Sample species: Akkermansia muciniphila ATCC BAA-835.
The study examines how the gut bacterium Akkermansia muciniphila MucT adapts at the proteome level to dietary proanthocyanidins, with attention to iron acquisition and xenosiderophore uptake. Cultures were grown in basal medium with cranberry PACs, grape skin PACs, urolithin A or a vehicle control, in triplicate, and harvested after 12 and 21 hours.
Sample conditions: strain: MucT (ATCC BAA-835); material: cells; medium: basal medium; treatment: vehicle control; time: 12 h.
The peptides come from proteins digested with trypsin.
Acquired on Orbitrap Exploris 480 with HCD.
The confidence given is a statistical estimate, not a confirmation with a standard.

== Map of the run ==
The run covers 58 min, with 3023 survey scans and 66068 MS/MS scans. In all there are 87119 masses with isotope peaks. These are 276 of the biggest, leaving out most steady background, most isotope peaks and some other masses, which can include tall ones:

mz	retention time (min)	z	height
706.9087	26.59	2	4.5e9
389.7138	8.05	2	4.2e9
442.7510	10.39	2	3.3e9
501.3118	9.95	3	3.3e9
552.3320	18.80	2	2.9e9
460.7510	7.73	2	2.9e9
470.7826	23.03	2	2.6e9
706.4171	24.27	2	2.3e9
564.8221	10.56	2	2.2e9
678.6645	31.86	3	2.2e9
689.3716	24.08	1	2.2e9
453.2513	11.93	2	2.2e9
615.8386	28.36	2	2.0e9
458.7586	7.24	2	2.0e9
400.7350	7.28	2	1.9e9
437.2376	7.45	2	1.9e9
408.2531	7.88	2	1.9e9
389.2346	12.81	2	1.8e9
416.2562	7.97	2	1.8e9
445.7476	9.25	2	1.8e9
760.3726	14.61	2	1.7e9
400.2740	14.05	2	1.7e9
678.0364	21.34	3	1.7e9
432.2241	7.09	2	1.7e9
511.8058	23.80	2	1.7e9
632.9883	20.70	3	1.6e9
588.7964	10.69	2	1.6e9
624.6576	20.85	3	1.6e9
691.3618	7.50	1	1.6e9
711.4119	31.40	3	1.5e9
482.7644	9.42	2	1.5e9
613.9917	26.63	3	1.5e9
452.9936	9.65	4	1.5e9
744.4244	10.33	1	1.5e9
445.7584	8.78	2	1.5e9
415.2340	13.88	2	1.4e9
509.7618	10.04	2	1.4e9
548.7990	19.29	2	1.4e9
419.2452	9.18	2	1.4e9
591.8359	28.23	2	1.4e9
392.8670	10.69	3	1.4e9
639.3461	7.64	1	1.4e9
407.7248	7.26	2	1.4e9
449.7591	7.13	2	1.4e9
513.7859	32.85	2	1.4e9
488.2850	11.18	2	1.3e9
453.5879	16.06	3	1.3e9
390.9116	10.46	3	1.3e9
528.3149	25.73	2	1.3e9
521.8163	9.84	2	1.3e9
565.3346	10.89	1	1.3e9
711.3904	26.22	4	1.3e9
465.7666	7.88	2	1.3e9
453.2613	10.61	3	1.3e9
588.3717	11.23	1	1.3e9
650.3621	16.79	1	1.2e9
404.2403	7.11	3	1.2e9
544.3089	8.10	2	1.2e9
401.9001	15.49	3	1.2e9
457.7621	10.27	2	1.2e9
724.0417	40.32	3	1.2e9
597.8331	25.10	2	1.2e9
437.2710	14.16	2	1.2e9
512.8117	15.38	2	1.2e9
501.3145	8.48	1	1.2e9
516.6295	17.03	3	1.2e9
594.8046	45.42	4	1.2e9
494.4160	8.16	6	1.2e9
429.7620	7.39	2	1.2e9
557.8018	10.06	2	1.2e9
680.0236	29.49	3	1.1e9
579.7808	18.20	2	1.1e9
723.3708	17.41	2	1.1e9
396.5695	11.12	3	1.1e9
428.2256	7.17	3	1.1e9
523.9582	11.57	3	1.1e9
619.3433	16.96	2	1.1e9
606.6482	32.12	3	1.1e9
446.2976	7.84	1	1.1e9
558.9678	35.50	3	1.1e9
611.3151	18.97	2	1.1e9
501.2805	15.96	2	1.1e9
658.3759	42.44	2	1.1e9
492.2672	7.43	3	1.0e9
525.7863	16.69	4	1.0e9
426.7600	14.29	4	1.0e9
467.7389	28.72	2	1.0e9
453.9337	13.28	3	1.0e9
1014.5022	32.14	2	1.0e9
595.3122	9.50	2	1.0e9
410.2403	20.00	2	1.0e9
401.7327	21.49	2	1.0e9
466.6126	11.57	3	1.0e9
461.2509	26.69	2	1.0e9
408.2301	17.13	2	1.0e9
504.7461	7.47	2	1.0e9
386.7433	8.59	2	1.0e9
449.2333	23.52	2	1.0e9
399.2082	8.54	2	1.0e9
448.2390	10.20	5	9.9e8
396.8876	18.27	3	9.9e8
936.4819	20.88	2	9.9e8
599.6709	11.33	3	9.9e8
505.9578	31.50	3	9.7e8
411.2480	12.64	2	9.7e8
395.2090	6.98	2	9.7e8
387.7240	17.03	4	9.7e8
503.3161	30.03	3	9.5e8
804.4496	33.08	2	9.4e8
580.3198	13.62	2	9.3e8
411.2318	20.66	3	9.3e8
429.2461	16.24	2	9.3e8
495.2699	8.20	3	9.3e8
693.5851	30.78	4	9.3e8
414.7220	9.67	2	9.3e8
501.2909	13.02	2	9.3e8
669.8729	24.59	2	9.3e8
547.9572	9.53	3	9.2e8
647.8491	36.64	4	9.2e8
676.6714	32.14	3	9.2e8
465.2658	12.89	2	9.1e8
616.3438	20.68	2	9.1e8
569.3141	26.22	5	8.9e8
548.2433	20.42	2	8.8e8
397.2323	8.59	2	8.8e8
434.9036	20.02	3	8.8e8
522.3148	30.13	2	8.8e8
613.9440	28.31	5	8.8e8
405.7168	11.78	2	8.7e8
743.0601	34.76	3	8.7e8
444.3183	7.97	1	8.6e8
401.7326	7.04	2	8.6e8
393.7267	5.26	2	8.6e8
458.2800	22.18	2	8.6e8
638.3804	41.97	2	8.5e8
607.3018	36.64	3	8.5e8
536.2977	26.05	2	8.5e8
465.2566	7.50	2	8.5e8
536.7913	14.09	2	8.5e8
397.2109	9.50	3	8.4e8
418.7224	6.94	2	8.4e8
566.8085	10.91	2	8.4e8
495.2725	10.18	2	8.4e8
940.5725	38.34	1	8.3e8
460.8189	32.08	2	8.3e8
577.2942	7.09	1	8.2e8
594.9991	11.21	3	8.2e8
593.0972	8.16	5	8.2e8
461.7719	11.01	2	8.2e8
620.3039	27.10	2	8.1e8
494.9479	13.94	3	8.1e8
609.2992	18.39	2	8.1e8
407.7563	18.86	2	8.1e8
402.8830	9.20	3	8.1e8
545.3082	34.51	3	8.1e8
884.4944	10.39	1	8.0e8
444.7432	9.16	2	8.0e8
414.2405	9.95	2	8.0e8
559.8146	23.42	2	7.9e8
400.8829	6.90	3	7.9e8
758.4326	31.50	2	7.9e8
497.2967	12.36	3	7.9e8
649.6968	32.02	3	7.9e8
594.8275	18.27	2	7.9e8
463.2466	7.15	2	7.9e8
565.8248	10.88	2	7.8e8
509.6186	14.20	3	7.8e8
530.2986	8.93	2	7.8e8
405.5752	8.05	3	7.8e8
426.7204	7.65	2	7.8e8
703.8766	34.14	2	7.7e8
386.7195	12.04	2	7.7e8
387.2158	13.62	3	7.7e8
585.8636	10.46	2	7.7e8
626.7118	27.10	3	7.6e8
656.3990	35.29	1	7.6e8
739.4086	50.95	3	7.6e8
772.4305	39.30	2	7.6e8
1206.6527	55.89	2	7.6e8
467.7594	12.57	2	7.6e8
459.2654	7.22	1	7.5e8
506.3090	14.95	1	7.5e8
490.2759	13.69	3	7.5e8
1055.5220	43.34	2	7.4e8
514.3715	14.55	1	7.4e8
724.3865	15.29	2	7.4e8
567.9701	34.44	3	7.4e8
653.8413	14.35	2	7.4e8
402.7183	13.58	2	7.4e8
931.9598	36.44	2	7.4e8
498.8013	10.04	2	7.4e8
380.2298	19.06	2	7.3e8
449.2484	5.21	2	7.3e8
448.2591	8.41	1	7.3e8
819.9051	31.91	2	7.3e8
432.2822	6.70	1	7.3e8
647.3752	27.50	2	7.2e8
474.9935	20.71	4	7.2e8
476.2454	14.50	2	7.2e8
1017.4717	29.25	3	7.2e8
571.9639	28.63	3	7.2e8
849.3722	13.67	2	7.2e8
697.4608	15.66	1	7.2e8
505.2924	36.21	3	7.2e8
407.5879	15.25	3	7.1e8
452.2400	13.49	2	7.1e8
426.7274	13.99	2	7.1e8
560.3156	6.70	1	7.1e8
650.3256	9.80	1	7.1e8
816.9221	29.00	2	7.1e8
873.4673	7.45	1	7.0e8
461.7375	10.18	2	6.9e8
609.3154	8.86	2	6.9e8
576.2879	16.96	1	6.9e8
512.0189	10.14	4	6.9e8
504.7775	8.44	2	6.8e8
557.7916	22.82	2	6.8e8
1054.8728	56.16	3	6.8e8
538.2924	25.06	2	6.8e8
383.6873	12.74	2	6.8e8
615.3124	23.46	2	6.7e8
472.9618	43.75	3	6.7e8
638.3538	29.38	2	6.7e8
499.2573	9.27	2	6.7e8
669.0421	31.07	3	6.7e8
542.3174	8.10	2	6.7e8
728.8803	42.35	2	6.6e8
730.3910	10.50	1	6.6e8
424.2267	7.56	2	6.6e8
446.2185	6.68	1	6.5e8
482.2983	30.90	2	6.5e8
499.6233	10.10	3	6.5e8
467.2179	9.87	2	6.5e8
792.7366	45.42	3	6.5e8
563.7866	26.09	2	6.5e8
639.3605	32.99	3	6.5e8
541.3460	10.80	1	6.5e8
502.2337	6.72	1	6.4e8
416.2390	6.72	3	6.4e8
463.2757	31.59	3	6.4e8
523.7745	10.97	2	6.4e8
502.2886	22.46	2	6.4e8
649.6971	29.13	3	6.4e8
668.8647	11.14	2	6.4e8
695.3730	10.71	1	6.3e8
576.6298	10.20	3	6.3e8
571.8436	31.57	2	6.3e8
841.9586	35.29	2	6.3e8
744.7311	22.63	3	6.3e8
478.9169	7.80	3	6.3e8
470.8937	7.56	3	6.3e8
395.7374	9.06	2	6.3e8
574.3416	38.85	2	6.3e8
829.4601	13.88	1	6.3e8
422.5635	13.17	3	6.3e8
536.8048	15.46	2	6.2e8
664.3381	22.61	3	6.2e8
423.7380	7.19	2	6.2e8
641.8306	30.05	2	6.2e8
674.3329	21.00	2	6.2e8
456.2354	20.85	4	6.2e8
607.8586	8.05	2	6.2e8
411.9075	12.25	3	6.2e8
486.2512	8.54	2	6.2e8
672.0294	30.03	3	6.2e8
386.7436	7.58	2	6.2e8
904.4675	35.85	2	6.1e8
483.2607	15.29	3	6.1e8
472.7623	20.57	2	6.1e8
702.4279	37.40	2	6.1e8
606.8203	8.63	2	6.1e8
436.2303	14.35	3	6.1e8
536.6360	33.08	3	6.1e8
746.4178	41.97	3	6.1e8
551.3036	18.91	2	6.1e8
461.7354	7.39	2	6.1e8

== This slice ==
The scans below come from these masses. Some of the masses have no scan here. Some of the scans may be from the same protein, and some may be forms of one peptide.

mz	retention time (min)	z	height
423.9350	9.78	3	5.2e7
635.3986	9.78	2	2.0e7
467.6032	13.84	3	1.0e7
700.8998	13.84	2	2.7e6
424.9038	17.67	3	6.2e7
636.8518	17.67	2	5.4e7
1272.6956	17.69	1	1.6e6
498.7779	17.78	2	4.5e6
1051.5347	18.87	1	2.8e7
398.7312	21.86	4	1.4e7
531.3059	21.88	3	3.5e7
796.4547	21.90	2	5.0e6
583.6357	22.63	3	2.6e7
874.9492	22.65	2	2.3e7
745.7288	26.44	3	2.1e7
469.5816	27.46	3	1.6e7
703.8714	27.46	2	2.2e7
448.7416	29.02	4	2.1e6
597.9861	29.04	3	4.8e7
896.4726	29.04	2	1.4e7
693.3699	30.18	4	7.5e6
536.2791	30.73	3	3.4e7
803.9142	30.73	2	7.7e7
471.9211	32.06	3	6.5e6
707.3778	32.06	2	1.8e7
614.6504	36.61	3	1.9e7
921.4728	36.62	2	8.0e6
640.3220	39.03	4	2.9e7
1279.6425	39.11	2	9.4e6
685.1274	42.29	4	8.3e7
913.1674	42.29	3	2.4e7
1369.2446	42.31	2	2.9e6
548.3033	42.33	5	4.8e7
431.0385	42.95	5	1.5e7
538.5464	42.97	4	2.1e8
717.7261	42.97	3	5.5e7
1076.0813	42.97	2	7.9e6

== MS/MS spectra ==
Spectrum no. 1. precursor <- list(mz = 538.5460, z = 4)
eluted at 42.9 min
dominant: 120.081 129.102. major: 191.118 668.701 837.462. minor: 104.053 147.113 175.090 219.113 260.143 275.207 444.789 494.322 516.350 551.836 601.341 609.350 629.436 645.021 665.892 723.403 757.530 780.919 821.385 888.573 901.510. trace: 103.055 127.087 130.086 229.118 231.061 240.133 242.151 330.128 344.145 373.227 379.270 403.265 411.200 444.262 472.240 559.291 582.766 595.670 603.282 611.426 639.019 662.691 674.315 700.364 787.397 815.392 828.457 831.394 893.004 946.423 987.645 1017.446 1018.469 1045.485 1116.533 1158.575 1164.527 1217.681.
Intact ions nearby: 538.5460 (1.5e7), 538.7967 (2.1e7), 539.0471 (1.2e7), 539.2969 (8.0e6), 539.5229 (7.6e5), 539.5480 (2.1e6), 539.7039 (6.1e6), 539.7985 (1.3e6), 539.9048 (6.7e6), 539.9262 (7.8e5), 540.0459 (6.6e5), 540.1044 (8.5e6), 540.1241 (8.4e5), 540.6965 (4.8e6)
Hits:
1. FAMKLDDLDDVMKILQKK (99%)
Labelled peaks:
* 120.081 = immonium F
* 129.102 = y1-H2O
* 837.462 = y14 2+
* 668.701 = y17 3+
* 191.118 = a2
* 609.350 = y10 2+
* 780.919 = y13 2+
* 645.021 = y16 3+
* 601.341 = y15 3+
* 629.436 = y5
* 901.510 = y15 2+
* 219.113 = b2
* 757.530 = y6
* 516.350 = y4
* 821.385 = b7
* 723.403 = y12 2+
* 888.573 = y7
* 260.143 = int(MK)
* 104.053 = immonium M
* 147.113 = y1
* 551.836 = y9 2+
* 494.322 = y8 2+
* 665.892 = y11 2+
* 444.789 = y7 2+
* 275.207 = y2
* 130.086 = y1-NH3
* 828.457 = y14-H2O 2+
* 403.265 = y3
* 344.145 = int(LDD)
* 444.262 = y11 3+
* 373.227 = int(MKL)
* 1164.527 = b10
* 330.128 = int(DDV)
* 1217.681 = y10
* 379.270 = y6 2+
* 582.766 = b10 2+
* 987.645 = y8
* 231.061 = int(DD)
* 893.004 = y15-NH3 2+
* 242.151 = int(LQ)
* 229.118 = int(LD)
* 411.200 = b7 2+
* 472.240 = int(KLDD)

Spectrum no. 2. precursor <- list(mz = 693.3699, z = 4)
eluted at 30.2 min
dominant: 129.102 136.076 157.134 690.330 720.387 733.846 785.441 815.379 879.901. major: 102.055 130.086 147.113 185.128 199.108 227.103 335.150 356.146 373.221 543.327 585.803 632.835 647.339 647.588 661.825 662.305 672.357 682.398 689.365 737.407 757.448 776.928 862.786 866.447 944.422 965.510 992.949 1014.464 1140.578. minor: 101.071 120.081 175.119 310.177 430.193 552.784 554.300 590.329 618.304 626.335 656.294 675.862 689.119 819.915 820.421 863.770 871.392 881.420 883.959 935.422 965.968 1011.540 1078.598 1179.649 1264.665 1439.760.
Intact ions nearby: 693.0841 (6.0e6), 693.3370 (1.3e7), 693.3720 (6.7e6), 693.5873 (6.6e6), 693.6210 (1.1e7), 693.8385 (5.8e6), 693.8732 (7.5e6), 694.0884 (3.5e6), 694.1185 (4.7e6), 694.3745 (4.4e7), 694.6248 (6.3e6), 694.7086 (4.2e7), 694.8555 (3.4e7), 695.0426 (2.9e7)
Hits:
1. ALSSKLLQYQKDMPEENIKMLYK (90%)
Labelled peaks:
* 129.102 = y1-H2O
* 136.076 = immonium Y
* 157.134 = a2
* 862.786 = y21 3+
* 356.146 = int(PEE)
* 185.128 = b2
* 632.835 = y10 2+
* 147.113 = y1
* 102.055 = immonium E
* 682.398 = y5
* 647.588 = y21 4+ isotope
* 689.365 = precursor-NH3 4+ isotope
* 130.086 = y1-NH3
* 647.339 = y21 4+
* 1264.665 = y10
* 820.421 = y13 2+ isotope
* 310.177 = y2
* 101.071 = immonium Q
* 689.119 = precursor-NH3 4+
* 819.915 = y13 2+
* 554.300 = y4
Probable second peptide in the scan: KVSVEELPEEYSGSMTLGRNLDGCR/4 at m/z 693.09, with y1 175.119, y3 335.150, b6 672.357, b7 785.441, b9 1011.540, b10 1140.578

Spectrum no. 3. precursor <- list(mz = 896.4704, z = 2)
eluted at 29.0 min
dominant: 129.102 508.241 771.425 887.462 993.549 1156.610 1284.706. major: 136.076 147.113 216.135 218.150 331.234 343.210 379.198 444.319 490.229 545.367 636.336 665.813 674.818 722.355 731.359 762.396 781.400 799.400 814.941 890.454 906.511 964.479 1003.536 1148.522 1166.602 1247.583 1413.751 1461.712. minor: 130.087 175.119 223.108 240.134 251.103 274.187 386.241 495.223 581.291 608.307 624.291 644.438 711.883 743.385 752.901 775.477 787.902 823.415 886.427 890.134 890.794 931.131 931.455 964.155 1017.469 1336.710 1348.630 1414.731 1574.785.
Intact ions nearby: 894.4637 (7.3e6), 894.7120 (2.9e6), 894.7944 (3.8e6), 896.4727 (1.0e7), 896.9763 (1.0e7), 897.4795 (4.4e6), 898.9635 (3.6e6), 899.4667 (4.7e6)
Hits:
1. YSKEKYSMMVTLLAK (99%)
Labelled peaks:
* 129.102 = y1-H2O
* 1156.610 = y10
* 508.241 = b4
* 993.549 = y9
* 887.462 = precursor-H2O 2+
* 771.425 = y13 2+
* 1284.706 = y11
* 218.150 = y2
* 674.818 = b11 2+
* 1413.751 = y12
* 814.941 = y14 2+
* 731.359 = b12 2+
* 331.234 = y3
* 665.813 = b11-H2O 2+
* 636.336 = b5
* 136.076 = immonium Y
* 545.367 = y5
* 799.400 = b6
* 147.113 = y1
* 216.135 = int(SK)
* 722.355 = b12-H2O 2+
* 490.229 = b4-H2O
* 379.198 = b3
* 1247.583 = b10
* 1461.712 = b12
* 444.319 = y4
* 906.511 = y8
* 1148.522 = b9
* 1574.785 = b13
* 787.902 = b13 2+
* 775.477 = y7
* 886.427 = b7
* 1348.630 = b11
* 823.415 = b14 2+
* 1017.469 = b8
* 223.108 = a2
* 624.291 = b10 2+
* 386.241 = int(KEK)
* 644.438 = y6
* 130.087 = y1-NH3
* 251.103 = b2

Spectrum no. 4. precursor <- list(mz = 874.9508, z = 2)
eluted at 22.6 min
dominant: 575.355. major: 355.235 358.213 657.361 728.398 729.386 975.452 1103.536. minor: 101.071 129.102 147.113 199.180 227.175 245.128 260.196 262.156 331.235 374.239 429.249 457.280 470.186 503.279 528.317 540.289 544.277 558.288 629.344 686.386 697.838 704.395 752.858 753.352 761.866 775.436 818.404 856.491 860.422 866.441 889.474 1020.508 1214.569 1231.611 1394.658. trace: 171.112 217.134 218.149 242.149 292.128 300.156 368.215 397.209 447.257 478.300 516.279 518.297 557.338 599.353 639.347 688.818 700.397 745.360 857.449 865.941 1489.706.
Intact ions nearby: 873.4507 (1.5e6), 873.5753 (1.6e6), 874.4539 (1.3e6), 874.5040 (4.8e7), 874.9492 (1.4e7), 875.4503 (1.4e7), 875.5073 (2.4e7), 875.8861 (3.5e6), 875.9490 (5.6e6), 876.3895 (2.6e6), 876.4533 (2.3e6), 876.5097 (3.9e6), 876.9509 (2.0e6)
Hits:
1. LLQYQKDMPEENIK (99%)
Labelled peaks:
* 729.386 = y6
* 1103.536 = y9
* 975.452 = y8
* 355.235 = b3
* 761.866 = y12 2+
* 753.352 = y12-NH3 2+
* 1394.658 = y11
* 860.422 = y7
* 199.180 = a2
* 101.071 = immonium Q
* 1020.508 = b8
* 147.113 = y1
* 1231.611 = y10
* 866.441 = precursor-NH3 2+
* 697.838 = y11 2+
* 227.175 = b2
* 752.858 = y12-H2O 2+
* 818.404 = y13 2+
* 1214.569 = y10-NH3
* 374.239 = y3
* 889.474 = b7
* 470.186 = int(PEEN)
* 503.279 = y4
* 129.102 = y1-H2O
* 260.196 = y2
* 518.297 = b4
* 1489.706 = b12
* 865.941 = precursor-H2O 2+
* 745.360 = b12 2+
* 688.818 = y11-H2O 2+

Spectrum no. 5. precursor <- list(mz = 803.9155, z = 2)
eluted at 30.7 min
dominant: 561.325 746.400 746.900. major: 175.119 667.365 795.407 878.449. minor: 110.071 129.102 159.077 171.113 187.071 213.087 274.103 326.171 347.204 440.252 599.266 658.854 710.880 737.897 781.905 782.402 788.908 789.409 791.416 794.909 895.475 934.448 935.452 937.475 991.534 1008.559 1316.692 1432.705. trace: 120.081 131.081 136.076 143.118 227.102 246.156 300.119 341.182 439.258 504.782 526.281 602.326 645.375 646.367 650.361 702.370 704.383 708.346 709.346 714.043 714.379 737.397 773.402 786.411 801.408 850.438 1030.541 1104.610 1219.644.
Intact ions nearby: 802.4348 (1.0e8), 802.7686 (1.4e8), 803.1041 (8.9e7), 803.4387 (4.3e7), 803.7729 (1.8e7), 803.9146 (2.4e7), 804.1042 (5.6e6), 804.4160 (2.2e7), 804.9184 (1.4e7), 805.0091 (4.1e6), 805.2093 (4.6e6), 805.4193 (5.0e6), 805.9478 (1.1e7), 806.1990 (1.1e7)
Hits:
1. DASPDLISSAFRTAR (99%)
Labelled peaks:
* 746.900 = y14 2+ isotope
* 746.400 = y14 2+
* 561.325 = y10 2+
* 795.407 = precursor-NH3 2+
* 878.449 = y8-NH3
* 667.365 = y12 2+
* 175.119 = y1
* 794.909 = precursor-H2O 2+
* 710.880 = y13 2+
* 991.534 = y9-NH3
* 213.087 = int(PD)
* 326.171 = int(PDL)
* 658.854 = y12-NH3 2+
* 187.071 = b2
* 895.475 = y8
* 274.103 = b3
* 159.077 = a2
* 1316.692 = y12-NH3
* 791.416 = y7-NH3
* 599.266 = b6
* 1432.705 = b14
* 737.897 = y14-H2O 2+ isotope
* 347.204 = y3
* 1008.559 = y9
* 737.397 = y14-H2O 2+
* 300.119 = int(SPD)
* 702.370 = y13-NH3 2+
* 120.081 = immonium F
* 1104.610 = y10-NH3
* 708.346 = b14-NH3 2+
* 1219.644 = y11-NH3
* 504.782 = y9 2+
* 439.258 = int(PDLI)
* 704.383 = y6-NH3
* 246.156 = y2

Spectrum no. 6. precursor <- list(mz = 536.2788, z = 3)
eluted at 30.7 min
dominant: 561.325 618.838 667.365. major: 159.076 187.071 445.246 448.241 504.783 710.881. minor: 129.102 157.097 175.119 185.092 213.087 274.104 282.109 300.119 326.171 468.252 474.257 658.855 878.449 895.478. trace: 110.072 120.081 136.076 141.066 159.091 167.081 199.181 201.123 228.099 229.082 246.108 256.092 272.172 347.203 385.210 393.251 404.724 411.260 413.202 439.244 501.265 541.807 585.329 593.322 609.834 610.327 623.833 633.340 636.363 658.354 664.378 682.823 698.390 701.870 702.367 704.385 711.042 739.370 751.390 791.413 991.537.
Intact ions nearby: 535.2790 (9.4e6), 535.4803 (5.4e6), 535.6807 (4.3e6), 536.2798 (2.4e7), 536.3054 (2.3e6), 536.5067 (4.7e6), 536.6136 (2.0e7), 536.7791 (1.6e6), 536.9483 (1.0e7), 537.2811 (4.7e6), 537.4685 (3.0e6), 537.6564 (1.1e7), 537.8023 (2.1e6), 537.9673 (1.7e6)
Same neutral mass as scan 5, in a different charge state and at about the same time. Recurring here: that scan's b3, y1, y3, y8, y9 2+, y10 2+, y12 2+ and y13 2+.
Hits:
1. DASPDLISSAFRTAR (99%)
Labelled peaks:
* 667.365 = y12 2+
* 561.325 = y10 2+
* 618.838 = y11 2+
* 710.881 = y13 2+
* 445.246 = y12 3+
* 504.783 = y9 2+
* 159.076 = a2
* 187.071 = b2
* 448.241 = y8 2+
* 213.087 = int(PD)
* 878.449 = y8-NH3
* 326.171 = int(PDL)
* 274.104 = b3
* 175.119 = y1
* 185.092 = int(SP)
* 300.119 = int(SPD)
* 282.109 = int(SPD-H2O)
* 157.097 = int(SP-CO)
* 658.855 = y12-NH3 2+
* 895.478 = y8
* 474.257 = y13 3+
* 991.537 = y9-NH3
* 658.354 = y12-H2O 2+
* 404.724 = y7 2+
* 246.108 = a3
* 413.202 = int(SPDL)
* 791.413 = y7-NH3
* 610.327 = y11-NH3 2+
* 120.081 = immonium F
* 256.092 = b3-H2O
* 633.340 = y5-NH3
* 201.123 = int(IS)
* 702.367 = y13-NH3 2+
* 704.385 = y6-NH3
* 701.870 = y13-H2O 2+
* 167.081 = int(SP-H2O)
* 609.834 = y11-H2O 2+
* 347.203 = y3

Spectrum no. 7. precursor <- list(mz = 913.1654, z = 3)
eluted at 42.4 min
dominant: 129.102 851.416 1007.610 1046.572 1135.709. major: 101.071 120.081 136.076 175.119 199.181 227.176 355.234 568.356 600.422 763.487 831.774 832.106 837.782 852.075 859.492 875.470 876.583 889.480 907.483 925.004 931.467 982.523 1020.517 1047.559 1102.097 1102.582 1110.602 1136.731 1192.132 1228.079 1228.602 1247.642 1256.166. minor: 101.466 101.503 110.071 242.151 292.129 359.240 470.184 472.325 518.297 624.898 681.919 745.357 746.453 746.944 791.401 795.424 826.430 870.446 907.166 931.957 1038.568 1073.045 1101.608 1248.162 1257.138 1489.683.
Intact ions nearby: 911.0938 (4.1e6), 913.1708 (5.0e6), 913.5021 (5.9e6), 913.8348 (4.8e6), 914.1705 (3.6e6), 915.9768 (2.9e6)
Relative to scan 4, the neutral mass is about 988.59 Da heavier. The peaks in common include that scan's b2, b3, b4, b7, b8, b12 and b12 2+. Shifted by that mass, divided by the ion's charge: scan 4's y1 to 1135.709 (y9 here), y11 2+ to 1192.132 (y19 2+ here), y12 2+ to 1256.166 (y20 2+ here).
Hits:
1. LLQYQKDMPEENIKMLYKLLAR (99%)
Labelled peaks:
* 1007.610 = y8
* 1046.572 = y17 2+
* 1135.709 = y9
* 355.234 = b3
* 1192.132 = y19 2+
* 859.492 = y14 2+
* 982.523 = y16 2+
* 101.071 = immonium Q
* 763.487 = y6
* 199.181 = a2
* 907.483 = precursor-NH3 3+
* 925.004 = y15 2+
* 1020.517 = b8
* 1110.602 = y18 2+
* 837.782 = y20 3+
* 227.176 = b2
* 568.356 = y9 2+
* 136.076 = immonium Y
* 1102.097 = y18-NH3 2+
* 175.119 = y1
* 1247.642 = y20-NH3 2+
* 1228.602 = b10-H2O
* 875.470 = y21 3+
* 600.422 = y5
* 889.480 = b7
* 931.467 = b15 2+
* 1256.166 = y20 2+
* 472.325 = y4
* 292.129 = int(QY)
* 745.357 = b12 2+
* 681.919 = y11 2+
* 518.297 = b4
* 242.151 = int(LQ)
* 1101.608 = y18-H2O 2+
* 907.166 = precursor-H2O 3+
* 359.240 = y3
* 624.898 = y10 2+
* 1489.683 = b12

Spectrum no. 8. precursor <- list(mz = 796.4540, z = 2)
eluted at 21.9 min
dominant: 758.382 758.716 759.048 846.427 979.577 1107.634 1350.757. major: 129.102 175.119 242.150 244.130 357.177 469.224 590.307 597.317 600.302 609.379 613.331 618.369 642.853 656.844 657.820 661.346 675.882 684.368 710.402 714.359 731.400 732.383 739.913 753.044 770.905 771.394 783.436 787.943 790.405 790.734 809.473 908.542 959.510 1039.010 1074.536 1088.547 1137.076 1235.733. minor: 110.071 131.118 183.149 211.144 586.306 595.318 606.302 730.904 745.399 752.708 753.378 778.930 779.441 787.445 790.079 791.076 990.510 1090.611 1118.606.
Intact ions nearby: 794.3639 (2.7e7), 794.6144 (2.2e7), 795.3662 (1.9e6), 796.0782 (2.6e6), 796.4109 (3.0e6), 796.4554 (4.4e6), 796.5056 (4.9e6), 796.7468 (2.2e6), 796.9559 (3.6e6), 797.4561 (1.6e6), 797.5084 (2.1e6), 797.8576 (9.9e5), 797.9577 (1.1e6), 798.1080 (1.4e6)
Hits:
1. IQDKQAVVLKYMR (99%)
Labelled peaks:
* 979.577 = y8
* 1107.634 = y9
* 1350.757 = y11
* 809.473 = y6
* 908.542 = y7
* 618.369 = y10 2+
* 675.882 = y11 2+
* 175.119 = y1
* 710.402 = y5
* 739.913 = y12 2+
* 787.943 = precursor-NH3 2+
* 731.400 = y12-NH3 2+
* 613.331 = b5
* 242.150 = b2
* 597.317 = y4
* 469.224 = y3
* 1235.733 = y10
* 357.177 = b3
* 244.130 = int(DK)
* 684.368 = b6
* 783.436 = b7
* 730.904 = y12-H2O 2+
* 1090.611 = y9-NH3
* 595.318 = b5-H2O
* 787.445 = precursor-H2O 2+

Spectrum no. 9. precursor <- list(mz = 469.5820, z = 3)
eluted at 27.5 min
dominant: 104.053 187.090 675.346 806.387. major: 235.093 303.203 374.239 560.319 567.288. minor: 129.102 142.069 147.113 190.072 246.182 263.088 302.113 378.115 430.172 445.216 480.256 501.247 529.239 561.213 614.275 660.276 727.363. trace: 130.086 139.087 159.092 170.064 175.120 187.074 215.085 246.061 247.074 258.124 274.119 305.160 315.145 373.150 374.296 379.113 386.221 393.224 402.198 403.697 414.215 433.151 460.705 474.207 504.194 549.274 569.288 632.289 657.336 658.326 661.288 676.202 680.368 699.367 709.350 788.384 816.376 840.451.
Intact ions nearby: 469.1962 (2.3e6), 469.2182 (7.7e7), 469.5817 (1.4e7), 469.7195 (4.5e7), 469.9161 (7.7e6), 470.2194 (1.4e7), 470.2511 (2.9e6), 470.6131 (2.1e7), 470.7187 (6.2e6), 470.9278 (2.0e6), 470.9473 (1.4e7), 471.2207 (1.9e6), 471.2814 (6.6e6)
Hits:
1. KDASPDLISSAFR (90%)
Labelled peaks:
* 567.288 = y5
* 727.363 = b7
* 614.275 = b6
* 480.256 = y4
* 680.368 = y6
* 393.224 = y3
* 699.367 = a7
* 305.160 = y2-NH3
* 709.350 = b7-H2O
* 175.120 = y1
* 549.274 = y5-H2O
* 840.451 = b8
* 402.198 = b4
Probable second peptide in the scan: MMDWAGVK/2 at m/z 469.22, with y1 147.113, y2 246.182, b2 263.088, y3 303.203, y4 374.239, b3 378.115, y5 560.319, y6 675.346, y7 806.387

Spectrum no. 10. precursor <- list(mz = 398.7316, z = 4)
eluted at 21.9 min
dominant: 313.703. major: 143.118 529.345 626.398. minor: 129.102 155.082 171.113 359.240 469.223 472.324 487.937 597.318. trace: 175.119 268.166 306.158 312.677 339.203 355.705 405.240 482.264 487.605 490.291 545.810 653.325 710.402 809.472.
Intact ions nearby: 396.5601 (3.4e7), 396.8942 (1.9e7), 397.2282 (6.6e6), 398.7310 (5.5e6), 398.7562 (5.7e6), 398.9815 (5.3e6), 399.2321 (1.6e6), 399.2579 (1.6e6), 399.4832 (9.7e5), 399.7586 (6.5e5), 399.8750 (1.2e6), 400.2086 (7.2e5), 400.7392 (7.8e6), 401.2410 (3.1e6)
The same neutral mass as scan 8, at another charge and at about the same time. Shared peaks include scan 8's y1, y3, y4, y5 and y6.
Hits:
1. IQDKQAVVLKYMR (90%)
Labelled peaks:
* 469.223 = y3
* 597.318 = y4
* 710.402 = y5
* 175.119 = y1
* 809.472 = y6
* 355.705 = y5 2+
* 405.240 = y6 2+
* 545.810 = y9-NH3 2+
* 306.158 = y2
* 490.291 = y8 2+

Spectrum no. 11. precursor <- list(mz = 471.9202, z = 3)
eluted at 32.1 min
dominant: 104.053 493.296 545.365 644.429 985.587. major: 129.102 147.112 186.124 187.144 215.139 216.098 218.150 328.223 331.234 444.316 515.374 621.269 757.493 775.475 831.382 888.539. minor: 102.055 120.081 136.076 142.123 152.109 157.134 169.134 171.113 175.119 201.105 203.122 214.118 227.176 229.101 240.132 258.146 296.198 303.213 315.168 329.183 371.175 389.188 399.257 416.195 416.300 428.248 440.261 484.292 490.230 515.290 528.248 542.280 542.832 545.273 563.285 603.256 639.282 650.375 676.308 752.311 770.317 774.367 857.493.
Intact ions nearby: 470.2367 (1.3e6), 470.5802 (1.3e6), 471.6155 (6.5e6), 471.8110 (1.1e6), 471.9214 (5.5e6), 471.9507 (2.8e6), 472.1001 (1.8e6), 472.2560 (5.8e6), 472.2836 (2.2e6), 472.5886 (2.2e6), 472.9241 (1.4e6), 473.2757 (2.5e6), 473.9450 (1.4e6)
Relative to scan 3, the neutral mass is about 378.19 Da lighter. Shared peaks include that scan's y1, y2, y3, y4, y5, y6 and y7. Moved by the same mass: that scan's b5 to 258.146 (b2 here), b8 to 639.282 (b5 here), b9 to 770.317 (b6 here).
Hits:
1. EKYSMMVTLLAK (99%)
Labelled peaks:
* 545.365 = y5
* 644.429 = y6
* 104.053 = immonium M
* 331.234 = y3
* 129.102 = y1-H2O
* 218.150 = y2
* 444.316 = y4
* 621.269 = b5-H2O
* 328.223 = int(TLL)
* 147.112 = y1
* 775.475 = y7
* 752.311 = b6-H2O
* 639.282 = b5
* 490.230 = b4-H2O
* 770.317 = b6
* 102.055 = a1
* 136.076 = immonium Y
* 399.257 = int(TLLA)
* 240.132 = b2-H2O
* 258.146 = b2

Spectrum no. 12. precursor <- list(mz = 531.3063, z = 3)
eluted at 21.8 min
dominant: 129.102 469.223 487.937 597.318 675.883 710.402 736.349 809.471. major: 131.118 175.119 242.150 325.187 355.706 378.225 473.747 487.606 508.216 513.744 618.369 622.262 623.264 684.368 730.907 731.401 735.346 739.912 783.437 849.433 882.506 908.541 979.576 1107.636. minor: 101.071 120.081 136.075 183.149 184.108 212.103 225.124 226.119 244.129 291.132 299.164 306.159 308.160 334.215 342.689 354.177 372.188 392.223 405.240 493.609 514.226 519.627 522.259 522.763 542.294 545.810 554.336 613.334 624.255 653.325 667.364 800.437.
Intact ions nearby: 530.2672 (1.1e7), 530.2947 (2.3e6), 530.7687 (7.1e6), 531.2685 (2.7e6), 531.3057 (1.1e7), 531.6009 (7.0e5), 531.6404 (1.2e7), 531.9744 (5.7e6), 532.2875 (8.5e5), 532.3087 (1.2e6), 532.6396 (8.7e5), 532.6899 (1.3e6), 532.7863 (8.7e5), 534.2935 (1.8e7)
The same neutral mass as scan 10, in a different charge state and at about the same time. Shared peaks include that scan's y1, y2, y3, y4, y5, y5 2+, y6 and y6 2+.
Hits:
1. IQDKQAVVLKYMR (99%)
Labelled peaks:
* 710.402 = y5
* 597.318 = y4
* 809.471 = y6
* 469.223 = y3
* 675.883 = y11 2+
* 731.401 = y12-NH3 2+
* 979.576 = y8
* 783.437 = b7
* 684.368 = b6
* 908.541 = y7
* 739.912 = y12 2+
* 618.369 = y10 2+
* 175.119 = y1
* 730.907 = y12-H2O 2+
* 1107.636 = y9
* 242.150 = b2
* 355.706 = y5 2+
* 882.506 = b8
* 545.810 = y9-NH3 2+
* 299.164 = y4 2+
* 405.240 = y6 2+
* 225.124 = b2-NH3
* 493.609 = y12 3+
* 372.188 = int(QDK)
* 667.364 = y11-NH3 2+
* 392.223 = b7 2+
* 244.129 = int(DK)
* 306.159 = y2
* 342.689 = b6 2+
* 101.071 = immonium Q
* 136.075 = immonium Y
* 613.334 = b5
Probable second peptide in the scan: NPILNSMDR/2 at m/z 530.27, with b2 212.103, b3 325.187, y4 508.216, y5 622.262, y6 735.346

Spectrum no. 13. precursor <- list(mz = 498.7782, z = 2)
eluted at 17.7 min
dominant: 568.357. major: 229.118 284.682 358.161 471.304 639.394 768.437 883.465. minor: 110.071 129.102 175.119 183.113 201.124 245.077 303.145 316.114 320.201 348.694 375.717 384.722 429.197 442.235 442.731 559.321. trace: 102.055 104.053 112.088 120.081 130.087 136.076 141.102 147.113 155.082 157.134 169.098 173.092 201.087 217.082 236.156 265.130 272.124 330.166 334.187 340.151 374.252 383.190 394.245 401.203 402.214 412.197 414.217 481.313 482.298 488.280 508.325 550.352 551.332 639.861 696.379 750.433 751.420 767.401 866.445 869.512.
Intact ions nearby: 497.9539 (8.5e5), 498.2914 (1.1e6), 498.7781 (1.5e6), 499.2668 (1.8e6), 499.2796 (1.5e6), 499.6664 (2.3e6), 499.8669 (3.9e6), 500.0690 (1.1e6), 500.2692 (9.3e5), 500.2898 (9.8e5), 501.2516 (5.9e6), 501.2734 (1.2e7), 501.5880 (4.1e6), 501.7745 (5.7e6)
Hits:
1. IDEAPPAKR (99%)
Labelled peaks:
* 568.357 = y5
* 883.465 = y8
* 768.437 = y7
* 229.118 = b2
* 639.394 = y6
* 284.682 = y5 2+
* 358.161 = b3
* 471.304 = y4
* 201.124 = a2
* 442.235 = y8 2+
* 316.114 = int(DEA)
* 175.119 = y1
* 245.077 = int(DE)
* 375.717 = y7-H2O 2+
* 429.197 = b4
* 320.201 = y6 2+
* 384.722 = y7 2+
* 551.332 = y5-NH3
* 394.245 = int(PPAK)
* 102.055 = immonium E
* 201.087 = int(EA)
* 750.433 = y7-H2O
* 340.151 = b3-H2O
* 330.166 = a3
* 236.156 = y4 2+
* 217.082 = int(DE-CO)
* 866.445 = y8-NH3
* 401.203 = a4
* 173.092 = int(EA-CO)
* 169.098 = int(AP)
* 112.088 = immonium R-NH3
* 374.252 = y3
* 141.102 = int(AP-CO)

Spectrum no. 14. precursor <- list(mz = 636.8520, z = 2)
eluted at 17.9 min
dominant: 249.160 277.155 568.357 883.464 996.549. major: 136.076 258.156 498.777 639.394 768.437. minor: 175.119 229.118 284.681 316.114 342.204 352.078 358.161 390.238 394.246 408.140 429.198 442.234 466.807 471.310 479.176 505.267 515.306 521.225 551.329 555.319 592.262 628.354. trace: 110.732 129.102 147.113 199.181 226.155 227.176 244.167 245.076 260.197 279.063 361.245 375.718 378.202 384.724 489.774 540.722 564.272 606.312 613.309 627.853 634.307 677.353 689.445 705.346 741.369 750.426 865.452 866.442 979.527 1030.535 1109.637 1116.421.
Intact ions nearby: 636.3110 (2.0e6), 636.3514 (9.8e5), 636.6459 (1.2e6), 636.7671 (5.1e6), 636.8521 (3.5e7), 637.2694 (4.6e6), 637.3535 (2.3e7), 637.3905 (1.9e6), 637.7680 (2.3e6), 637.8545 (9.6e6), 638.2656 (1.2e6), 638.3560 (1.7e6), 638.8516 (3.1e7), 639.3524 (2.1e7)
Against scan 13, the neutral mass is about 276.15 Da heavier. The peaks in common include scan 13's y1, y5, y5 2+, y6, y7, y7 2+, y8 and y8 2+. Shifted by that mass: scan 13's b2 to 505.267 (b4 here), b3 to 634.307 (b5 here), b4 to 705.346 (b6 here).
Hits:
1. YLIDEAPPAKR (99%)
Labelled peaks:
* 568.357 = y5
* 883.464 = y8
* 996.549 = y9
* 249.160 = a2
* 277.155 = b2
* 639.394 = y6
* 768.437 = y7
* 498.777 = y9 2+
* 136.076 = immonium Y
* 175.119 = y1
* 442.234 = y8 2+
* 555.319 = y10 2+
* 358.161 = int(IDE)
* 316.114 = int(DEA)
* 429.198 = int(IDEA)
* 505.267 = b4
* 229.118 = int(ID)
* 394.246 = int(PPAK)
* 284.681 = y5 2+
* 390.238 = b3
* 551.329 = y5-NH3
* 342.204 = int(LID)
* 1109.637 = y10
* 245.076 = int(DE)
* 866.442 = y8-NH3
* 384.724 = y7 2+
* 199.181 = int(LI-CO)
* 750.426 = y7-H2O
* 677.353 = a6
* 489.774 = y9-H2O 2+
* 375.718 = y7-H2O 2+
* 606.312 = a5
* 865.452 = y8-H2O
* 979.527 = y9-NH3
* 634.307 = b5
* 227.176 = int(LI)
* 705.346 = b6

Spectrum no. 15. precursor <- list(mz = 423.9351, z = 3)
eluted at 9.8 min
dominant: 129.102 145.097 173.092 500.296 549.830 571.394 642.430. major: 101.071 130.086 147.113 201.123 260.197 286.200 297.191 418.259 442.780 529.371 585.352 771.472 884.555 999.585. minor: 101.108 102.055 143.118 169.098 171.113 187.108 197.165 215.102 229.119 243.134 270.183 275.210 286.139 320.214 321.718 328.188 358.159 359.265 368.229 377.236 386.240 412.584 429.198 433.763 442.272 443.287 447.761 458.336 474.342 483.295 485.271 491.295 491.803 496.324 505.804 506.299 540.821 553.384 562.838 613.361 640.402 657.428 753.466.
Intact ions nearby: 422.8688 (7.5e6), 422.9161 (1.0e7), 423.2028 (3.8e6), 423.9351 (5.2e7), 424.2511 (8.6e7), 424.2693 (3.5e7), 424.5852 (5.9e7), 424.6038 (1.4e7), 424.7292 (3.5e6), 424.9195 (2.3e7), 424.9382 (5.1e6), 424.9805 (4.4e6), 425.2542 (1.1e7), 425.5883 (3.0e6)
Hits:
1. KIQDKQAVVLK (99%)
Labelled peaks:
* 129.102 = y1-H2O
* 147.113 = y1
* 130.086 = y1-NH3
* 529.371 = y5
* 101.071 = immonium Q
* 418.259 = precursor-NH3 3+
* 260.197 = y2
* 359.265 = y3
* 506.299 = y9-NH3 2+
* 505.804 = b9 2+
* 613.361 = b5
* 485.271 = b4
* 458.336 = y4
* 657.428 = y6
* 562.838 = y10-NH3 2+
* 270.183 = int(AVV)
* 640.402 = y6-NH3
* 101.108 = a1
Probable second peptide in the scan: TAVDLEAPAKKK/3 at m/z 424.25, with b2 173.092, y2 275.210, y4 474.342, y5 571.394, y6 642.430, y7 771.472, y8 884.555, y9 999.585

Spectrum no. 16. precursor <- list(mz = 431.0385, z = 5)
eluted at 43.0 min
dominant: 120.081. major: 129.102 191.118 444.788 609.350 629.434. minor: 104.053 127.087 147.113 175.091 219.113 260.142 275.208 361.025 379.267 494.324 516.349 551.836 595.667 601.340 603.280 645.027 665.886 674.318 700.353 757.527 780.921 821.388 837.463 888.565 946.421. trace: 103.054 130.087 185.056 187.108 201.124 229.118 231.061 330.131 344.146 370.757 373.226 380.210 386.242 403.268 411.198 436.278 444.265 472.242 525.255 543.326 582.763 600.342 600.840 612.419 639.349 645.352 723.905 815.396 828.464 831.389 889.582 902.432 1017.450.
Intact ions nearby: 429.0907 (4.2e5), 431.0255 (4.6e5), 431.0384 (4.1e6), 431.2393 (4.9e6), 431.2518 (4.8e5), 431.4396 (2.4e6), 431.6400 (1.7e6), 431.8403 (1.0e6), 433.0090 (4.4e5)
Same neutral mass as scan 1, at another charge and at about the same time. The peaks in common include that scan's y9 2+, y10 2+, y11 2+, y11 3+, y13 2+, y14 2+, y15 3+ and y16 3+.
Hits:
1. FAMKLDDLDDVMKILQKK (99%)
Labelled peaks:
* 120.081 = immonium F
* 129.102 = y1-H2O
* 444.788 = y7 2+
* 609.350 = y10 2+
* 191.118 = a2
* 629.434 = y5
* 551.836 = y9 2+
* 601.340 = y15 3+
* 104.053 = immonium M
* 516.349 = y4
* 219.113 = b2
* 494.324 = y8 2+
* 821.388 = b7
* 757.527 = y6
* 379.267 = y6 2+
* 260.142 = int(MK)
* 147.113 = y1
* 837.463 = y14 2+
* 780.921 = y13 2+
* 888.565 = y7
* 275.208 = y2
* 665.886 = y11 2+
* 645.027 = y16 3+
* 600.840 = y10-NH3 2+
* 472.242 = int(KLDD)
* 373.226 = int(MKL)
* 231.061 = int(DD)
* 403.268 = y3
* 201.124 = int(LD-CO)
* 344.146 = int(LDD)
* 130.087 = y1-NH3
* 370.757 = y6-NH3 2+
* 411.198 = b7 2+
* 386.242 = y3-NH3
* 543.326 = y9-NH3 2+
* 444.265 = y11 3+
* 436.278 = y7-NH3 2+
* 229.118 = int(LD)
* 600.342 = y10-H2O 2+
* 330.131 = int(DDV)
* 525.255 = b9 2+
* 828.464 = y14-H2O 2+
* 582.763 = b10 2+

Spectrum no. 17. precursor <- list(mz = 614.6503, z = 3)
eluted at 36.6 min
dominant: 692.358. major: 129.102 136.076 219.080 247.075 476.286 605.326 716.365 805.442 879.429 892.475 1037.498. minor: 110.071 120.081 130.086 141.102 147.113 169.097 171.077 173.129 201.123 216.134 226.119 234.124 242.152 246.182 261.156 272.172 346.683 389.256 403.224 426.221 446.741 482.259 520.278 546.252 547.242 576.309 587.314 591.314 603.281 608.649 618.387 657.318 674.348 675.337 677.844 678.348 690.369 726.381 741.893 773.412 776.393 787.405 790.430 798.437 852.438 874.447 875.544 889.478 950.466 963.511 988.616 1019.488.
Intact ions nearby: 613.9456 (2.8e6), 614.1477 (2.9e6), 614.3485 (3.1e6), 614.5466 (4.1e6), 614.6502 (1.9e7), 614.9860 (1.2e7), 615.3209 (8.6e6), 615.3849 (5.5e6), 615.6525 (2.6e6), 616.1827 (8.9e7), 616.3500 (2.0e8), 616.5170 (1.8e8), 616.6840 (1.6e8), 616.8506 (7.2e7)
Hits:
1. DMLKDLYASISESKNK (99%)
Labelled peaks:
* 692.358 = y6
* 129.102 = y1-H2O
* 136.076 = immonium Y
* 716.365 = b6
* 892.475 = y8
* 879.429 = b7
* 219.080 = a2
* 805.442 = y7
* 476.286 = y4
* 605.326 = y5
* 1037.498 = b9
* 247.075 = b2
* 950.466 = b8
* 1019.488 = b9-H2O
* 173.129 = int(SI-CO)
* 963.511 = y9
* 741.893 = y13 2+
* 346.683 = y6 2+
* 675.337 = y6-NH3
* 603.281 = b5
* 216.134 = int(SK)
* 261.156 = y2
* 446.741 = y8 2+
* 798.437 = y14 2+
* 147.113 = y1
* 608.649 = precursor-H2O 3+
* 201.123 = int(SI)
* 403.224 = y7 2+
* 674.348 = y6-H2O
* 520.278 = int(KDLY)
* 576.309 = y15 3+
* 482.259 = y9 2+
* 130.086 = y1-NH3
* 677.844 = y12 2+
* 587.314 = y5-H2O

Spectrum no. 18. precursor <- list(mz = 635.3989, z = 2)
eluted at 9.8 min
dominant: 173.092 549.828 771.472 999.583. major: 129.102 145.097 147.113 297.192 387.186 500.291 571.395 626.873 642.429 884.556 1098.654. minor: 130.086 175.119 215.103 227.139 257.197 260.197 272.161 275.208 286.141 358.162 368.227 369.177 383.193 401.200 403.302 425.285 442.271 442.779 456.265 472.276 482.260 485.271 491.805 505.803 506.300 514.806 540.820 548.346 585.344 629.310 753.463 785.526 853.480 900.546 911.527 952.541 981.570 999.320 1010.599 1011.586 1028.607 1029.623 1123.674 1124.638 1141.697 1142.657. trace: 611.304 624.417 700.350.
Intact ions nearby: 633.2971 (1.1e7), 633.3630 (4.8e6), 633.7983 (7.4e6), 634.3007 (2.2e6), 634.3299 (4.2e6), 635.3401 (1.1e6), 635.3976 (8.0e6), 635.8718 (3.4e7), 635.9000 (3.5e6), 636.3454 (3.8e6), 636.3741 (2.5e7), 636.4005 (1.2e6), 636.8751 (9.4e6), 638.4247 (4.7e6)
Same neutral mass as scan 15, at another charge and at about the same time. The peaks in common include that scan's b4, b9 2+, y1 and y2.
Hits:
1. KIQDKQAVVLK (99%)
Labelled peaks:
* 129.102 = y1-H2O
* 147.113 = y1
* 626.873 = precursor-NH3 2+
* 1010.599 = b9
* 1028.607 = y9
* 260.197 = y2
* 506.300 = y9-NH3 2+
* 505.803 = b9 2+
* 130.086 = y1-NH3
* 900.546 = y8
* 785.526 = y7
* 442.271 = y8-NH3 2+
* 514.806 = y9 2+
* 456.265 = b8 2+
* 485.271 = b4
* 1011.586 = y9-NH3
* 911.527 = b8
* 1123.674 = b10
* 1141.697 = y10
Probable second peptide in the scan: TAVDLEAPAKKK/2 at m/z 635.87, with b2 173.092, b3 272.161, y2 275.208, b4 387.186, y3 403.302, y5 571.395, b6 629.310, y6 642.429, b7 700.350, y7 771.472, y8 884.556, y9 999.583, y10 1098.654

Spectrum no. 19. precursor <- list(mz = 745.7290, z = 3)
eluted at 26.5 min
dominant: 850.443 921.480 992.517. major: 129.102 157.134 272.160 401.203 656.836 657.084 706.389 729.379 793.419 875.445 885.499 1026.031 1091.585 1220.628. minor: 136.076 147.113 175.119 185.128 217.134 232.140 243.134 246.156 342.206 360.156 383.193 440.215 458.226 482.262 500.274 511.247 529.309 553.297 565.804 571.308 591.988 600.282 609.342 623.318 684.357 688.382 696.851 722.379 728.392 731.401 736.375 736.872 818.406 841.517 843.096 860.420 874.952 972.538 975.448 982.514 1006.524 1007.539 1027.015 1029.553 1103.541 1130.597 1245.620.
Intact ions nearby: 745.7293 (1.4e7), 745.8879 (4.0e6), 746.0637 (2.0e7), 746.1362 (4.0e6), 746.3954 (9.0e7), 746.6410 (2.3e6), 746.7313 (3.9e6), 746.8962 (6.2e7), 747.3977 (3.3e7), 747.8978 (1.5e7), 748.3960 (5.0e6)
Compared with scan 4, the neutral mass is about 486.28 Da heavier. Shared peaks include scan 4's y1, y6, y7, y8, y9 and y13 2+. Moved by the same mass: scan 4's b3 to 841.517 (b8 here).
Hits:
1. ALSSKLLQYQKDMPEENIK (99%)
Labelled peaks:
* 157.134 = a2
* 1026.031 = y17 2+
* 129.102 = y1-H2O
* 793.419 = b14-H2O 2+
* 729.379 = y6
* 272.160 = b3
* 975.448 = y8
* 185.128 = b2
* 684.357 = y17 3+
* 860.420 = y7
* 874.952 = y14 2+
* 1103.541 = y9
* 688.382 = b12 2+
* 147.113 = y1
* 982.514 = y16 2+
* 818.406 = y13 2+
* 841.517 = b8
* 136.076 = immonium Y

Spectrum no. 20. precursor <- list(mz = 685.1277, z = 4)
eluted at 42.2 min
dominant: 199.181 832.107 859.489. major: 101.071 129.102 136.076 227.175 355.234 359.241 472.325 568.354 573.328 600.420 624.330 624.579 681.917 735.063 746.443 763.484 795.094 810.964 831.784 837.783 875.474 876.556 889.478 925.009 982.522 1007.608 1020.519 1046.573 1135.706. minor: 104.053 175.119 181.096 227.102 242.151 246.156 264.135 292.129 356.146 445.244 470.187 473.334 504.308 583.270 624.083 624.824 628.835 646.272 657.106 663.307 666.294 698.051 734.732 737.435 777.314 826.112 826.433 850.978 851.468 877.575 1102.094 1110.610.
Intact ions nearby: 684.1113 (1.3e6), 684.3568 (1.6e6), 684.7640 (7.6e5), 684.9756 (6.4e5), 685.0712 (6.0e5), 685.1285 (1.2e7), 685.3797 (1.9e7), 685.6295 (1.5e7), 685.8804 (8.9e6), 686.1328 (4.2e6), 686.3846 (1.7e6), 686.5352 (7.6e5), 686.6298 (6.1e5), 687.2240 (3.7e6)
The same neutral mass as scan 7, in a different charge state and at about the same time. The peaks in common include scan 7's y9 2+, y11 2+, y14 2+, y15 2+, y16 2+, y17 2+, y20 3+ and y21 3+.
Hits:
1. LLQYQKDMPEENIKMLYKLLAR (99%)
Labelled peaks:
* 199.181 = a2
* 859.489 = y14 2+
* 1007.608 = y8
* 573.328 = y14 3+
* 837.783 = y20 3+
* 795.094 = y19 3+
* 227.175 = b2
* 101.071 = immonium Q
* 472.325 = y4
* 982.522 = y16 2+
* 1046.573 = y17 2+
* 763.484 = y6
* 889.478 = b7
* 875.474 = y21 3+
* 746.443 = y12 2+
* 1135.706 = y9
* 810.964 = y13 2+
* 600.420 = y5
* 136.076 = immonium Y
* 925.009 = y15 2+
* 568.354 = y9 2+
* 359.241 = y3
* 355.234 = b3
* 681.917 = y11 2+
* 1020.519 = b8
* 104.053 = immonium M
* 292.129 = int(QY)
* 242.151 = int(LQ)
* 698.051 = y17 3+
* 445.244 = b7 2+
* 175.119 = y1
* 264.135 = int(QY-CO)
* 470.187 = int(PEEN)
* 737.435 = y12-H2O 2+
* 227.102 = int(PE)
* 583.270 = int(PEENI)
* 246.156 = y2
* 504.308 = y8 2+
* 1102.094 = y18-NH3 2+
* 850.978 = y14-NH3 2+
* 356.146 = int(PEE)

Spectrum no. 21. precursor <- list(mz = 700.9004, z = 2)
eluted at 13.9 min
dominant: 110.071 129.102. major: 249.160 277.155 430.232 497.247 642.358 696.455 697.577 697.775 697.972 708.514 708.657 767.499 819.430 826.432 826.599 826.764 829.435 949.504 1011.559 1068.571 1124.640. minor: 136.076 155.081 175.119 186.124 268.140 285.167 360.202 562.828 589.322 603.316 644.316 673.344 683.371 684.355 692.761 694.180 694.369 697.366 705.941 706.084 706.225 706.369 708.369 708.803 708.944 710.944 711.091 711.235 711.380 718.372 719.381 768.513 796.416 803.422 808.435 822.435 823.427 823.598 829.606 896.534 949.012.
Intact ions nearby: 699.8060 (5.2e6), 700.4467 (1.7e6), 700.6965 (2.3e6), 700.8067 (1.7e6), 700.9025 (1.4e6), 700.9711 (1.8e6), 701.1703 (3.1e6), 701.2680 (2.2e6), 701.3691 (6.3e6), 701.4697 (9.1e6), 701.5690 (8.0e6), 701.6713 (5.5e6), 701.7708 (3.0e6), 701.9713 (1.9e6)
Compared with scan 14, this peptide measures about 128.10 Da heavier. Recurring here: scan 14's b2. Shifted by that mass: that scan's y5 to 696.455 (y6 here), y6 to 767.499 (y7 here), y7 to 896.534 (y8 here), y8 to 1011.559 (y9 here), y9 to 1124.640 (y10 here).
Hits:
1. YLIDEAPPAKRK (90%)
Labelled peaks:
* 129.102 = y1-H2O
* 696.455 = y6
* 277.155 = b2
* 249.160 = a2
* 1011.559 = y9
* 767.499 = y7
* 1124.640 = y10
* 562.828 = y10 2+
* 136.076 = immonium Y
* 896.534 = y8

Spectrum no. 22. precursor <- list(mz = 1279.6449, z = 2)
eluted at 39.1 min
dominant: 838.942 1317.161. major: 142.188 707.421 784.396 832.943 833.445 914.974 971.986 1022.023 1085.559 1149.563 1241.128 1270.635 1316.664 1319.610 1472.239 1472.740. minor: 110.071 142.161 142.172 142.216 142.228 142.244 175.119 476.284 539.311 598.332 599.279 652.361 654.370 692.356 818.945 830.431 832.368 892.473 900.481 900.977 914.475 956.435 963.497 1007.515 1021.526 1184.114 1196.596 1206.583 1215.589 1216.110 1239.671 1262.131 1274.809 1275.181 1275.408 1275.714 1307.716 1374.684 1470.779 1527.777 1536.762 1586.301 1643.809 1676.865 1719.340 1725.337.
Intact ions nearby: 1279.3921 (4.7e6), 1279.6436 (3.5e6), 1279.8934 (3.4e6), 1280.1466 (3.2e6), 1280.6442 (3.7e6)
Compared with scan 17, this peptide measures about 716.35 Da heavier. Shared peaks include that scan's y4, y6 and y8. Shifted by that mass: that scan's b5 to 1319.610 (b12 here).
Hits:
1. SSSPAMRDMLKDLYASISESKNK (90%)
Labelled peaks:
* 1270.635 = precursor-H2O 2+
* 1149.563 = b21 2+
* 1319.610 = b12
* 476.284 = y4
* 1239.671 = y11
* 692.356 = y6
* 1206.583 = b22 2+
* 832.368 = b8
* 892.473 = y8

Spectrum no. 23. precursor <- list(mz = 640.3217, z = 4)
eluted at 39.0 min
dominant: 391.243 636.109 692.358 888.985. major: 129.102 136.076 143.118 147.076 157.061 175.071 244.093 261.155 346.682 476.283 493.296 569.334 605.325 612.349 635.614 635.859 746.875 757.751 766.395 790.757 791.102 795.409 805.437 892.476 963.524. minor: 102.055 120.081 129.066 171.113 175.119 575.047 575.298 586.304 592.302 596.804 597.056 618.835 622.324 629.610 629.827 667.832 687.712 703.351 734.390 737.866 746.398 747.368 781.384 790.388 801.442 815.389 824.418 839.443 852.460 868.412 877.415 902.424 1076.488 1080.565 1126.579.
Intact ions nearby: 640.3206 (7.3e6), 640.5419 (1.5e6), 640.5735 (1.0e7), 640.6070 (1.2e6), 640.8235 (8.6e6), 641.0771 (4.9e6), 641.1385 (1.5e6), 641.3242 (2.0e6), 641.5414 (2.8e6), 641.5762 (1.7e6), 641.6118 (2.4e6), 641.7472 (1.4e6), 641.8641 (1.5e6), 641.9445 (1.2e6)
Same neutral mass as scan 22, in a different charge state and at about the same time. Shared peaks include that scan's y4, y6 and y8.
Hits:
1. SSSPAMRDMLKDLYASISESKNK (99%)
Labelled peaks:
* 692.358 = y6
* 766.395 = y20 3+
* 795.409 = y21 3+
* 129.102 = y1-H2O
* 147.076 = a2
* 175.071 = b2
* 892.476 = y8
* 244.093 = b3-H2O
* 476.283 = y4
* 605.325 = y5
* 346.682 = y6 2+
* 136.076 = immonium Y
* 805.437 = y7
* 157.061 = b2-H2O
* 261.155 = y2
* 1076.488 = b10
* 1126.579 = y10
* 596.804 = y21 4+
* 868.412 = b16-H2O 2+
* 824.418 = y22 3+
* 102.055 = immonium E
* 877.415 = b16 2+
* 575.298 = y20 4+ isotope
* 597.056 = y21 4+ isotope
* 575.047 = y20 4+

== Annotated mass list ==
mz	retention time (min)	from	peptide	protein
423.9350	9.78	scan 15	KIQDKQAVVLK	Uncharacterized protein (B2ULS6)
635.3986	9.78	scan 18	KIQDKQAVVLK	Uncharacterized protein (B2ULS6)
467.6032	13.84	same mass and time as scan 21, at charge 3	YLIDEAPPAKRK	Uncharacterized protein (B2ULS6)
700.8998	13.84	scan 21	YLIDEAPPAKRK	Uncharacterized protein (B2ULS6)
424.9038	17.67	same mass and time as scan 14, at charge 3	YLIDEAPPAKR	Uncharacterized protein (B2ULS6)
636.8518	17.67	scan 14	YLIDEAPPAKR	Uncharacterized protein (B2ULS6)
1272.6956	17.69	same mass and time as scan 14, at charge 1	YLIDEAPPAKR	Uncharacterized protein (B2ULS6)
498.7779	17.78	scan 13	IDEAPPAKR	Uncharacterized protein (B2ULS6)
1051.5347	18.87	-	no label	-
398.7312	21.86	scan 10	IQDKQAVVLKYMR	Uncharacterized protein (B2ULS6)
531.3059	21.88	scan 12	IQDKQAVVLKYMR	Uncharacterized protein (B2ULS6)
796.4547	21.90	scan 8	IQDKQAVVLKYMR	Uncharacterized protein (B2ULS6)
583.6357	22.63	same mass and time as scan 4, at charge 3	LLQYQKDMPEENIK	Uncharacterized protein (B2ULS6)
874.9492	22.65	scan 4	LLQYQKDMPEENIK	Uncharacterized protein (B2ULS6)
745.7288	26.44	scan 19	ALSSKLLQYQKDMPEENIK	Uncharacterized protein (B2ULS6)
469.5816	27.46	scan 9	KDASPDLISSAFR	Uncharacterized protein (B2ULS6)
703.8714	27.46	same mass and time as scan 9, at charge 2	KDASPDLISSAFR	Uncharacterized protein (B2ULS6)
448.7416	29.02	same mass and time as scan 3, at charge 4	YSKEKYSMMVTLLAK	Uncharacterized protein (B2ULS6)
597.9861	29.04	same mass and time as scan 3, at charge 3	YSKEKYSMMVTLLAK	Uncharacterized protein (B2ULS6)
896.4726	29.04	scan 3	YSKEKYSMMVTLLAK	Uncharacterized protein (B2ULS6)
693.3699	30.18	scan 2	ALSSKLLQYQKDMPEENIKMLYK	Uncharacterized protein (B2ULS6)
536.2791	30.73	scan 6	DASPDLISSAFRTAR	Uncharacterized protein (B2ULS6)
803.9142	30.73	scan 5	DASPDLISSAFRTAR	Uncharacterized protein (B2ULS6)
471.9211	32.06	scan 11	EKYSMMVTLLAK	Uncharacterized protein (B2ULS6)
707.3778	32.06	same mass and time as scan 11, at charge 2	EKYSMMVTLLAK	Uncharacterized protein (B2ULS6)
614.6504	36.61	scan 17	DMLKDLYASISESKNK	Uncharacterized protein (B2ULS6)
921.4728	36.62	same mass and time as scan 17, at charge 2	DMLKDLYASISESKNK	Uncharacterized protein (B2ULS6)
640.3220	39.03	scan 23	SSSPAMRDMLKDLYASISESKNK	Uncharacterized protein (B2ULS6)
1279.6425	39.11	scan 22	SSSPAMRDMLKDLYASISESKNK	Uncharacterized protein (B2ULS6)
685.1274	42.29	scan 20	LLQYQKDMPEENIKMLYKLLAR	Uncharacterized protein (B2ULS6)
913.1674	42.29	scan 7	LLQYQKDMPEENIKMLYKLLAR	Uncharacterized protein (B2ULS6)
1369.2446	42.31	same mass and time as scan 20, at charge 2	LLQYQKDMPEENIKMLYKLLAR	Uncharacterized protein (B2ULS6)
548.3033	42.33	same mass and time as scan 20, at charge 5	LLQYQKDMPEENIKMLYKLLAR	Uncharacterized protein (B2ULS6)
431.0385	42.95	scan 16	FAMKLDDLDDVMKILQKK	Uncharacterized protein (B2ULS6)
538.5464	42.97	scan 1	FAMKLDDLDDVMKILQKK	Uncharacterized protein (B2ULS6)
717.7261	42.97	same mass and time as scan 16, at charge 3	FAMKLDDLDDVMKILQKK	Uncharacterized protein (B2ULS6)
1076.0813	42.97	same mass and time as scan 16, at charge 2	FAMKLDDLDDVMKILQKK	Uncharacterized protein (B2ULS6)

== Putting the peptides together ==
- Scans 1, 2, 3, 4, 5, 6, 7, 8, 9, 10, 11, 12, 13, 14, 15, 16, 17, 18, 19, 20, 21, 22 and 23: 16 peptides of Uncharacterized protein (Amuc_0126, B2ULS6). These scans cover residues 430-553 of its 769 residues.